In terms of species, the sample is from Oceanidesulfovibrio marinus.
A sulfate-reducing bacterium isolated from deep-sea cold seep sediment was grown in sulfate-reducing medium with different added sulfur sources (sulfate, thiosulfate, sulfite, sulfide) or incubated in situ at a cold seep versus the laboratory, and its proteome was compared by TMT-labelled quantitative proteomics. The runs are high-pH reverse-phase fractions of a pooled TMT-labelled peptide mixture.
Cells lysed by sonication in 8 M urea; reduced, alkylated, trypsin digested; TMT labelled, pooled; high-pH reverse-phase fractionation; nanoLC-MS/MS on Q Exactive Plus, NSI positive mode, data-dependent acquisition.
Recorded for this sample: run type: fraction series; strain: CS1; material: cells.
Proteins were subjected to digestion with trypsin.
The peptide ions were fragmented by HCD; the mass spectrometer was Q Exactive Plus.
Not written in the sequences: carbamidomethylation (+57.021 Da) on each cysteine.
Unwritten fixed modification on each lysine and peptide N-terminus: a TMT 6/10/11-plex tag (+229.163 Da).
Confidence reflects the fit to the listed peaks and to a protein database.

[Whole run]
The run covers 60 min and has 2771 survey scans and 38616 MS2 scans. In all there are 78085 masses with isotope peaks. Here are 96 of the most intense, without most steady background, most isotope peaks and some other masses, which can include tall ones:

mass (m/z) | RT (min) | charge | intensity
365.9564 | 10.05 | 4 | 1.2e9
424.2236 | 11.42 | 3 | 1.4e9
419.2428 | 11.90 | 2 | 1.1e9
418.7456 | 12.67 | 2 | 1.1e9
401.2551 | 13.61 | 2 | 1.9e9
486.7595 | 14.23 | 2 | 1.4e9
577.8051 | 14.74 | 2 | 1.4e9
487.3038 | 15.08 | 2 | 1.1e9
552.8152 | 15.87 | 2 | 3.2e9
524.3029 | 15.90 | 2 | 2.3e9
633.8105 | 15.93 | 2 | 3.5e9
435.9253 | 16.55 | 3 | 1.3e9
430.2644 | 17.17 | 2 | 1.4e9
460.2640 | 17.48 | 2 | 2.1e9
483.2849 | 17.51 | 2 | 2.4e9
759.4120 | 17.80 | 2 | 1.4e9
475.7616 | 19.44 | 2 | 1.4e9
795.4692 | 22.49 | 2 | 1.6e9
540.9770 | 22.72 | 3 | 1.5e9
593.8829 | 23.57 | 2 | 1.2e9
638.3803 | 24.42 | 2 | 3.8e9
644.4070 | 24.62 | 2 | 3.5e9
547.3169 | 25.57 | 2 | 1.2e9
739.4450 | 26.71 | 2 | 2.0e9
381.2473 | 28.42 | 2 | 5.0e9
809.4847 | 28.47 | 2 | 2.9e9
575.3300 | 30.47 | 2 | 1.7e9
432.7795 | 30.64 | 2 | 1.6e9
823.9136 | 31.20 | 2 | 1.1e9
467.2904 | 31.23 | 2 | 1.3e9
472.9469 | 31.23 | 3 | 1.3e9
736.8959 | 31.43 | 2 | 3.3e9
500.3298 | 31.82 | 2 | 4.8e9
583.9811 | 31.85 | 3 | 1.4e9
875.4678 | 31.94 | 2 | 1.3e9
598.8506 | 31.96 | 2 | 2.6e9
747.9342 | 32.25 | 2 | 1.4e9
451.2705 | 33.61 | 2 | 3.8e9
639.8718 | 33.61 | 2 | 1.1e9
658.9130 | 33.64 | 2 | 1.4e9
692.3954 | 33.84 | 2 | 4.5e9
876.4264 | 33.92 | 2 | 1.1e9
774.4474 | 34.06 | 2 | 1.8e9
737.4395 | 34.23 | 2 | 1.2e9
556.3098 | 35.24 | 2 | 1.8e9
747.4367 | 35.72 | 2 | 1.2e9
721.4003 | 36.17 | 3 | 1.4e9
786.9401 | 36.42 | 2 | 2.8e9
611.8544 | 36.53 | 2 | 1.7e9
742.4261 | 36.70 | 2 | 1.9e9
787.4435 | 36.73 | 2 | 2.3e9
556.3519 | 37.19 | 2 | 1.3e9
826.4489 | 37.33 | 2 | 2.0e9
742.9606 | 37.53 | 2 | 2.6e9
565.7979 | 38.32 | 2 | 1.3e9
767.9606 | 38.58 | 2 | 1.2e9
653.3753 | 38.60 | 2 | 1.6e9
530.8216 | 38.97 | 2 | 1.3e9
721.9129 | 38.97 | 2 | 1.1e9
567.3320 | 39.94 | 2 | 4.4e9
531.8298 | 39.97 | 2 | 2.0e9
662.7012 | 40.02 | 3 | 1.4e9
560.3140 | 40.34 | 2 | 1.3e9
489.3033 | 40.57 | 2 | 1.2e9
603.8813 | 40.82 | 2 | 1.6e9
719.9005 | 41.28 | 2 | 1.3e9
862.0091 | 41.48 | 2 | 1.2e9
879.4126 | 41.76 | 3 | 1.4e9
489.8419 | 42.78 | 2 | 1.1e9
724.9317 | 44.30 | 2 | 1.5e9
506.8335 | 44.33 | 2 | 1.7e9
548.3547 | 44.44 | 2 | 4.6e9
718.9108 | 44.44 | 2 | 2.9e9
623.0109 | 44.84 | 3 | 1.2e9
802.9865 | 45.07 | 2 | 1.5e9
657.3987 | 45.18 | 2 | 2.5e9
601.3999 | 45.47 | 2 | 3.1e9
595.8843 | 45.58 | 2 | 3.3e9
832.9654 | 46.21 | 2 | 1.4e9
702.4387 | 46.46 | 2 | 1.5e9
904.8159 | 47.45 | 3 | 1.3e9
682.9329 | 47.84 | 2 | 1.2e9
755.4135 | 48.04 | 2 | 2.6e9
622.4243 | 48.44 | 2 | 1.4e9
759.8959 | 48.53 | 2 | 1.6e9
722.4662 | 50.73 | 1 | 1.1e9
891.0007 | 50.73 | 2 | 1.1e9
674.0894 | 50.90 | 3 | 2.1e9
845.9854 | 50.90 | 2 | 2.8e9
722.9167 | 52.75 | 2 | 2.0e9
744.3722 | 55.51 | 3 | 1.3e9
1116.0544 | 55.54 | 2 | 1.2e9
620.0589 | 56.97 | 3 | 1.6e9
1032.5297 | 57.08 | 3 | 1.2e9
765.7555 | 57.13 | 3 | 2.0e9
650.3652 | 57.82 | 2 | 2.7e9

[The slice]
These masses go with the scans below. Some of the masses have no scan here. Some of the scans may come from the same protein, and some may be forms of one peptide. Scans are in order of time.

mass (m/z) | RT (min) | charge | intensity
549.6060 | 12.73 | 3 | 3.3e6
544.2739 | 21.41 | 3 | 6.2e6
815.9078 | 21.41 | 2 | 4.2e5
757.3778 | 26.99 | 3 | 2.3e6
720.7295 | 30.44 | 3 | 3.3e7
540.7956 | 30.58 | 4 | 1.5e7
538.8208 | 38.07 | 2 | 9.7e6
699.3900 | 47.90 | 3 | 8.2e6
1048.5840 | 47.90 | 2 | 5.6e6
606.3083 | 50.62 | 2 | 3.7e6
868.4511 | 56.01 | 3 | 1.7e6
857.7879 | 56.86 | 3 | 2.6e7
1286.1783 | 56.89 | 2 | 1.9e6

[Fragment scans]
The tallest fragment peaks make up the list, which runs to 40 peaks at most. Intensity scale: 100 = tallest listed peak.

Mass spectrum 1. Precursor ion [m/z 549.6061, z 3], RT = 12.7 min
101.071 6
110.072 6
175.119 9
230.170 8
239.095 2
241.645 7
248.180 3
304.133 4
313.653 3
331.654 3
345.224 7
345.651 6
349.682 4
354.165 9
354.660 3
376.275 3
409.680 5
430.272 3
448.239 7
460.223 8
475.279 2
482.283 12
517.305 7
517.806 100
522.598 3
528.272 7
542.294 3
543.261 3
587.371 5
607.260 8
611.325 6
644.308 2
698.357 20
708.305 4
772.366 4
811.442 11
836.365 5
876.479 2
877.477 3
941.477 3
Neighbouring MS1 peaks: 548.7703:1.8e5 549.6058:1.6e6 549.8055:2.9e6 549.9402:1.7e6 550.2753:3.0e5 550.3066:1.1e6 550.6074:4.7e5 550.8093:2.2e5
Best match: DDM(ox)TQLSEHAVR, 0.99
Fragment matches:
- immonium Q, 101.07
- immonium H, 110.07
- y1, 175.12
- intact tag, 230.17
- y4^2, 241.65
- y3, 345.22
- y6^2, 349.68
- b2, 460.22
- y4, 482.28
- precursor-CH4SO^3, 528.27
- b3-CH4SO, 543.26
- b3, 607.26
- y5, 611.33
- b4-CH4SO, 644.31
- y6, 698.36
- b4, 708.31
- b5-CH4SO, 772.37
- y7, 811.44
- b5, 836.37

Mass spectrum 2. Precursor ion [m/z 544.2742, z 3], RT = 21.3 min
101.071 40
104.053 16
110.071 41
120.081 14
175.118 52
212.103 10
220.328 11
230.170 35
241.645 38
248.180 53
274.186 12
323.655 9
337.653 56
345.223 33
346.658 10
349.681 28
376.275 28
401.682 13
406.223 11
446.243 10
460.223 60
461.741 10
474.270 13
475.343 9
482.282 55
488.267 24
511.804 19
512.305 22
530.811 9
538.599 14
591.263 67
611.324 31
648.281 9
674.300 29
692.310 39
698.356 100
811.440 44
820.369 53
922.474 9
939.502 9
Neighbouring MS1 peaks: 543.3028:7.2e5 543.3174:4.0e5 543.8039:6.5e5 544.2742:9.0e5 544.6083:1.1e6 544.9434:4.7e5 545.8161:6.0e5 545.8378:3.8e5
Relative to scan 1, this peptide measures about 16.00 Da lighter. Recurring here: scan 1's y1, y3, y4, y4^2, y5, y6, y6^2 and y7. Moved by the same mass: that scan's b3 to 591.26, b4 to 692.31, b5 to 820.37.
Best match: DDMTQLSEHAVR, 0.99
Fragment matches:
- immonium Q, 101.07
- immonium M, 104.05
- immonium H, 110.07
- y1, 175.12
- intact tag, 230.17
- y4^2, 241.65
- y2, 274.19
- y3, 345.22
- y6^2, 349.68
- y7^2, 406.22
- b2, 460.22
- y8-NH3^2, 461.74
- y4, 482.28
- precursor-NH3^3, 538.60
- b3, 591.26
- y5, 611.32
- b4-H2O, 674.30
- b4, 692.31
- y6, 698.36
- y7, 811.44
- b5, 820.37
- y8-NH3, 922.47
- y8, 939.50

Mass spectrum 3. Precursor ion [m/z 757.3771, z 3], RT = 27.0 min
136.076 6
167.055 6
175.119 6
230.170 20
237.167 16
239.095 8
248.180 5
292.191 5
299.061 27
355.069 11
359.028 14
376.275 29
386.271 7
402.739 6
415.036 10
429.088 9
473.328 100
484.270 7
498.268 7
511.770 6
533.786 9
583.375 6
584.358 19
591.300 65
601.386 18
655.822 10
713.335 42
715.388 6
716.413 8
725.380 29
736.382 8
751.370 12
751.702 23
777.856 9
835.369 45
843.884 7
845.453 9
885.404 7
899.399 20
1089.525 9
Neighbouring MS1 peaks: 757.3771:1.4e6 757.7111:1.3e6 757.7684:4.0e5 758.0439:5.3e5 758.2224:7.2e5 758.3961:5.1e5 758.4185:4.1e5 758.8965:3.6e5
Best match: RPYWYADEDEDQPK, 0.99
Fragment matches:
- immonium Y, 136.08
- intact tag, 230.17
- y2^2, 237.17
- y1, 376.28
- b1, 386.27
- y2, 473.33
- b5^2, 498.27
- b6^2, 533.79
- y3-H2O, 583.38
- y3-NH3, 584.36
- b7^2, 591.30
- y3, 601.39
- b8^2, 655.82
- b9^2, 713.34
- y4, 716.41
- precursor-H2O^3, 751.37
- precursor-NH3^3, 751.70
- b10^2, 777.86
- b11^2, 835.37
- y5, 845.45
- y12-H2O^2, 885.40
- b12^2, 899.40
- y7, 1089.53

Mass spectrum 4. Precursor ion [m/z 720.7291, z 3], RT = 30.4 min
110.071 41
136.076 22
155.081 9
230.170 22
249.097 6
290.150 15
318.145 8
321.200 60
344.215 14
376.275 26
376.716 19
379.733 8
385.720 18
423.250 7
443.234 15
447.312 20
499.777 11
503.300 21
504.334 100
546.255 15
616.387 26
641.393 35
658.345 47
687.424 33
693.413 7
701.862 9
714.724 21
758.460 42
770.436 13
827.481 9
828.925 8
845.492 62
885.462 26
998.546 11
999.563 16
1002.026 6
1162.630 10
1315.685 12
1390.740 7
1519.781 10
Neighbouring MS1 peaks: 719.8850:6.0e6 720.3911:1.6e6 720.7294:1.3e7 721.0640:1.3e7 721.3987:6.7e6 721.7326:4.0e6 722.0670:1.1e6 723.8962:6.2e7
Best match: SSVIAASPGYLDEHGAK, 0.99
Fragment matches:
- immonium H, 110.07
- immonium Y, 136.08
- int PG, 155.08
- intact tag, 230.17
- int PGY, 318.15
- y4^2, 321.20
- y1, 376.28
- y5-H2O^2, 376.72
- y5^2, 385.72
- y6^2, 443.23
- y2, 447.31
- y7^2, 499.78
- b3, 503.30
- y3, 504.33
- int PGYLD, 546.26
- b4, 616.39
- y4, 641.39
- y10^2, 658.35
- b5, 687.42
- y11^2, 701.86
- precursor-H2O^3, 714.72
- b6, 758.46
- y5, 770.44
- b7-H2O, 827.48
- b14^2, 828.93
- b7, 845.49
- y6, 885.46
- y7, 998.55
- b9, 999.56
- b10, 1162.63
- y10, 1315.69
- b12, 1390.74
- b13, 1519.78

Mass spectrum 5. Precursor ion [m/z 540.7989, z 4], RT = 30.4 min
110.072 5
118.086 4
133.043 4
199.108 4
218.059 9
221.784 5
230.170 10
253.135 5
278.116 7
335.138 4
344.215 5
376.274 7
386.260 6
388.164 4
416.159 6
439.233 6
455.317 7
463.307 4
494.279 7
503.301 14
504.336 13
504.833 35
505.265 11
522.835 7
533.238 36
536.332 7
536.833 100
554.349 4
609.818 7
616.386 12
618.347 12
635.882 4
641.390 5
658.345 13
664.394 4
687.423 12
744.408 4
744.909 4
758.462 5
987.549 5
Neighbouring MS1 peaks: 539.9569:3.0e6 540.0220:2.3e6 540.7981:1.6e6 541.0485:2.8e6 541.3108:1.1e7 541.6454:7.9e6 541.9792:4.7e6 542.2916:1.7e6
Same neutral mass as scan 4, in a different charge state and at about the same time. The peaks in common include that scan's b3, b4, b5, b6, y1, y3, y4 and y10^2.
Best match: SSVIAASPGYLDEHGAK, 0.99
Fragment matches:
- immonium H, 110.07
- intact tag, 230.17
- y1, 376.27
- y10^3, 439.23
- b3, 503.30
- y3, 504.34
- y9^2, 609.82
- b4, 616.39
- y4, 641.39
- y10^2, 658.35
- b5, 687.42
- b6, 758.46

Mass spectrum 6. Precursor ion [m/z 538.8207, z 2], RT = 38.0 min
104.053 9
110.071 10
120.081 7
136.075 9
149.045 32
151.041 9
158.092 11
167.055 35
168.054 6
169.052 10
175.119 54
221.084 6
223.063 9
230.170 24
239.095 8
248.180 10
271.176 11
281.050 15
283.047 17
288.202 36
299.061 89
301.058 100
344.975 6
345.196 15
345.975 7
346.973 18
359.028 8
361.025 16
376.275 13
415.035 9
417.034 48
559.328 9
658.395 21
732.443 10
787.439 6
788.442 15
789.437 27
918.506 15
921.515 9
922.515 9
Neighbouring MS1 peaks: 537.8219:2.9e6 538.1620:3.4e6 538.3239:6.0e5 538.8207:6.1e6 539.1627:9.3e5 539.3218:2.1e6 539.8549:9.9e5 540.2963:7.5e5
Best match: DITVMLR, 0.99
Fragment matches:
- immonium M, 104.05
- y1-NH3, 158.09
- y1, 175.12
- intact tag, 230.17
- y2-NH3, 271.18
- y2, 288.20
- b1, 345.20
- b3, 559.33
- b4, 658.40
- y6, 732.44
- b5, 789.44

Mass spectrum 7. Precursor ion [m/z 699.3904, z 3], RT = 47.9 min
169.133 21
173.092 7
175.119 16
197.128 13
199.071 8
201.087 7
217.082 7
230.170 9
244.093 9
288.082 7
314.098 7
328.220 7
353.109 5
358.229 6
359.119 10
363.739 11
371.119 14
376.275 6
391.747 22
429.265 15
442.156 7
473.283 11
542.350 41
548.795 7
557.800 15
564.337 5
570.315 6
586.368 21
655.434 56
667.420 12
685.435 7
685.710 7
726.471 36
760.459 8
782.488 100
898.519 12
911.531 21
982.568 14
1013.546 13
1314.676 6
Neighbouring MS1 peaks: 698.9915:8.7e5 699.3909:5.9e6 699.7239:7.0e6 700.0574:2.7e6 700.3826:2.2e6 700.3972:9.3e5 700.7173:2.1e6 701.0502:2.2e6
Best match: QALLAGDDTAEPVLNALR, 0.99
Fragment matches:
- int PV-CO, 169.13
- int TA, 173.09
- y1, 175.12
- int PV, 197.13
- int DT-H2O, 199.07
- int AE, 201.09
- int DT, 217.08
- intact tag, 230.17
- int AGD, 244.09
- int GDD, 288.08
- b1, 358.23
- int AGDD, 359.12
- y7^2, 391.75
- b2, 429.27
- y4, 473.28
- b3, 542.35
- y5, 586.37
- b4, 655.43
- y6, 685.44
- b5, 726.47
- y7, 782.49
- b7, 898.52
- y8, 911.53
- y9, 982.57
- b8, 1013.55
- b11, 1314.68

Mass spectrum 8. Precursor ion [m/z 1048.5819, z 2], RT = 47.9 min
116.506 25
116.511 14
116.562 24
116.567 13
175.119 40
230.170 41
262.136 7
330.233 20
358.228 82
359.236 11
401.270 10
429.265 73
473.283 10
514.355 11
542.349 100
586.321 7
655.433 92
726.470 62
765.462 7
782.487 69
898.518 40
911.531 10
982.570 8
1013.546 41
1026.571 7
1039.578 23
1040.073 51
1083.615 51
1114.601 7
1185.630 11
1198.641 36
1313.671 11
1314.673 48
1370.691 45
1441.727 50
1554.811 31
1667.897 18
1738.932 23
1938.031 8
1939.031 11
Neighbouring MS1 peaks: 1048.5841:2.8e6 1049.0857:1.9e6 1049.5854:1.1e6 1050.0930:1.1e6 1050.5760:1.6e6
Same neutral mass as scan 7, in a different charge state and at about the same time. The peaks in common include scan 7's b7, b8, b11, y1, y4, y7, y8 and y9.
Best match: QALLAGDDTAEPVLNALR, 0.99
Fragment matches:
- y1, 175.12
- intact tag, 230.17
- a1, 330.23
- b1, 358.23
- y3, 359.24
- a2, 401.27
- b2, 429.27
- y4, 473.28
- a3, 514.36
- b3, 542.35
- b4, 655.43
- b5, 726.47
- y7-NH3, 765.46
- y7, 782.49
- b7, 898.52
- y8, 911.53
- y9, 982.57
- b8, 1013.55
- precursor-H2O^2, 1039.58
- precursor-NH3^2, 1040.07
- y10, 1083.62
- b9, 1114.60
- b10, 1185.63
- y11, 1198.64
- y12, 1313.67
- b11, 1314.67
- y13, 1370.69
- y14, 1441.73
- y15, 1554.81
- y16, 1667.90
- y17, 1738.93

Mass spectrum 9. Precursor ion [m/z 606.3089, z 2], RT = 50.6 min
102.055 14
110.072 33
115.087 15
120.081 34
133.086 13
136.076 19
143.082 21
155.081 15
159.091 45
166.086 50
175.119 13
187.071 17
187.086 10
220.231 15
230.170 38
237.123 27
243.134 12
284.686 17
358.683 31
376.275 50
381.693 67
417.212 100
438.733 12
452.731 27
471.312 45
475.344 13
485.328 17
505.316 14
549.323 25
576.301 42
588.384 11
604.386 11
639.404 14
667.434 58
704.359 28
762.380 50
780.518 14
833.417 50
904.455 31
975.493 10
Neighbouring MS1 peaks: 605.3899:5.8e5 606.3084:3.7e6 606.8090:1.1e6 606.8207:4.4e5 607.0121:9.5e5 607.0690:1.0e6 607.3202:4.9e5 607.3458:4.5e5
Best match: MGSAWAAAAF, 0.99
Fragment matches:
- immonium F, 120.08
- immonium W, 159.09
- y1, 166.09
- intact tag, 230.17
- y2, 237.12
- b4, 576.30
- b5, 762.38
- b6, 833.42
- b7, 904.46
- b8, 975.49

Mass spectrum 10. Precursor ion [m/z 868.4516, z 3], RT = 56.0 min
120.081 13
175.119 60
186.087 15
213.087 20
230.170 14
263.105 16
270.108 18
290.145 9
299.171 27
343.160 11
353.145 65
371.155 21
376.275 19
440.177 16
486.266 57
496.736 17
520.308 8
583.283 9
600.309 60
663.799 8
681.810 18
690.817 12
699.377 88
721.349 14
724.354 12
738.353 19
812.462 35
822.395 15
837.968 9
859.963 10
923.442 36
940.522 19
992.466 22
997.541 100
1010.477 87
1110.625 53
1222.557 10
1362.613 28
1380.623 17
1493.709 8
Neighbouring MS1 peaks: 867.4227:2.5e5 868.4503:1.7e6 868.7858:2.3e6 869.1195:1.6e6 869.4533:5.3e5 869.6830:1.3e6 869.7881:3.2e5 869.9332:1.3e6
Best match: SWW(diox)TTSPDGTILGQIVNPVDR, 0.45; or SW(diox)WTTSPDGTILGQIVNPVDR, 0.45
Fragment matches (first sequence):
- y1, 175.12
- int GQ, 186.09
- int PD, 213.09
- intact tag, 230.17
- int PDG, 270.11
- y2, 290.15
- int LGQ, 299.17
- int PDGT, 371.16
- y4, 486.27
- y5-NH3, 583.28
- y5, 600.31
- y6, 699.38
- b3, 721.35
- y7, 812.46
- b4, 822.40
- b5, 923.44
- y8, 940.52
- b6-H2O, 992.47
- y9, 997.54
- b6, 1010.48
- y10, 1110.63
- b8, 1222.56
- b10-H2O, 1362.61
- b10, 1380.62
- b11, 1493.71

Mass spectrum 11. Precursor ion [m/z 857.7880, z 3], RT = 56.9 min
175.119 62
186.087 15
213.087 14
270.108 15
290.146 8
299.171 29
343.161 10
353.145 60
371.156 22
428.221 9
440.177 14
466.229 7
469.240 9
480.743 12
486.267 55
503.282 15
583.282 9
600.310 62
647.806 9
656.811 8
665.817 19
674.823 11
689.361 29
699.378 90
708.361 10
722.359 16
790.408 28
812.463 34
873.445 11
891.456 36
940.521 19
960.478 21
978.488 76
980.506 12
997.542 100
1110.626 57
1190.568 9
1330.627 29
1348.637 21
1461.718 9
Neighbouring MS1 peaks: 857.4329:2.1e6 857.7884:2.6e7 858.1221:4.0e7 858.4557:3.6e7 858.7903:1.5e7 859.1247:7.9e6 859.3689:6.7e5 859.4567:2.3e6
Best match: SWWTTSPDGTILGQIVNPVDR, 0.99
Fragment matches:
- y1, 175.12
- int GQ, 186.09
- int PD, 213.09
- int PDG, 270.11
- y2, 290.15
- int LGQ, 299.17
- int PDGT, 371.16
- y4-NH3, 469.24
- y4, 486.27
- b2, 503.28
- y5-NH3, 583.28
- y5, 600.31
- b3, 689.36
- y6, 699.38
- b4, 790.41
- y7, 812.46
- b5-H2O, 873.45
- b5, 891.46
- y8, 940.52
- b6-H2O, 960.48
- b6, 978.49
- y9, 997.54
- y10, 1110.63
- b8, 1190.57
- b10-H2O, 1330.63
- b10, 1348.64
- b11, 1461.72

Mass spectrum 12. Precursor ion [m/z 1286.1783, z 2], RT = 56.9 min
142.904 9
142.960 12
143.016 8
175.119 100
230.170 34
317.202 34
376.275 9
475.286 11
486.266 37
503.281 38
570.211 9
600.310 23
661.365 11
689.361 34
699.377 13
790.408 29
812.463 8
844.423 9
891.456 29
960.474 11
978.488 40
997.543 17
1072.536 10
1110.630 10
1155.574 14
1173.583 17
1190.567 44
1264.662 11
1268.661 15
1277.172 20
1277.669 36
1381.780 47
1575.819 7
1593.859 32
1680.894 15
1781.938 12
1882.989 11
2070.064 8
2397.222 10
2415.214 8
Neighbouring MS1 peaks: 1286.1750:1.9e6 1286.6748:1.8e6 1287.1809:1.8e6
Same neutral mass as scan 11, in a different charge state and at about the same time. Shared peaks include scan 11's b8, y1, y4, y5, y6, y7, y9 and y10.
Best match: SWWTTSPDGTILGQIVNPVDR, 0.99
Fragment matches:
- y1, 175.12
- intact tag, 230.17
- b1, 317.20
- a2, 475.29
- y4, 486.27
- b2, 503.28
- y5, 600.31
- a3, 661.37
- b3, 689.36
- y6, 699.38
- b4, 790.41
- y7, 812.46
- b5, 891.46
- b6-H2O, 960.47
- b6, 978.49
- y9, 997.54
- y10, 1110.63
- b8, 1190.57
- precursor-H2O^2, 1277.17
- precursor-NH3^2, 1277.67
- y13, 1381.78
- y15, 1593.86
- y16, 1680.89
- y17, 1781.94
- y18, 1882.99
- b20, 2397.22

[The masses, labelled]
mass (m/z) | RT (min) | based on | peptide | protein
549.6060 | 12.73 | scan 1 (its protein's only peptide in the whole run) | DDM(ox)TQLSEHAVR | Chemotaxis protein (A0A6P1ZGZ8) (rests on one peptide)
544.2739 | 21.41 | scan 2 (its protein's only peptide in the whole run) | DDMTQLSEHAVR | Chemotaxis protein (A0A6P1ZGZ8) (rests on one peptide)
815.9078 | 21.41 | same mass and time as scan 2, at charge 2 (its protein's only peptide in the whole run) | DDMTQLSEHAVR | Chemotaxis protein (A0A6P1ZGZ8) (rests on one peptide)
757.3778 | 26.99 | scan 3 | RPYWYADEDEDQPK | DUF615 domain-containing protein (A0ABX6NGR8)
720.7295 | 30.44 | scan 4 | SSVIAASPGYLDEHGAK | hisD
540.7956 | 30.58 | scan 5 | SSVIAASPGYLDEHGAK | hisD
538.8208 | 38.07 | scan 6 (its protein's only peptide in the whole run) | DITVMLR | rlmN (rests on one peptide)
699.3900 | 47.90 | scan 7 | QALLAGDDTAEPVLNALR | DUF615 domain-containing protein (A0ABX6NGR8)
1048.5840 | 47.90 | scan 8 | QALLAGDDTAEPVLNALR | DUF615 domain-containing protein (A0ABX6NGR8)
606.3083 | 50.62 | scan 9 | MGSAWAAAAF | hisD
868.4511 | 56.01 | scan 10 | SWW(diox)TTSPDGTILGQIVNPVDR (site uncertain) | hisD
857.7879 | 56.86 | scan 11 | SWWTTSPDGTILGQIVNPVDR | hisD
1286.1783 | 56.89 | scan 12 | SWWTTSPDGTILGQIVNPVDR | hisD

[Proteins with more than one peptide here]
- Scans 3, 7 and 8: 2 peptides of DUF615 domain-containing protein (E8L03_08415, A0ABX6NGR8). These scans cover residues 6-19 and 119-136 of its 187 residues.
- Scans 4, 5, 9, 10, 11 and 12: 3 peptides of Histidinol dehydrogenase (hisD, A0ABX6NEK1). These scans cover residues 110-130, 195-204 and 400-416 of its 439 residues.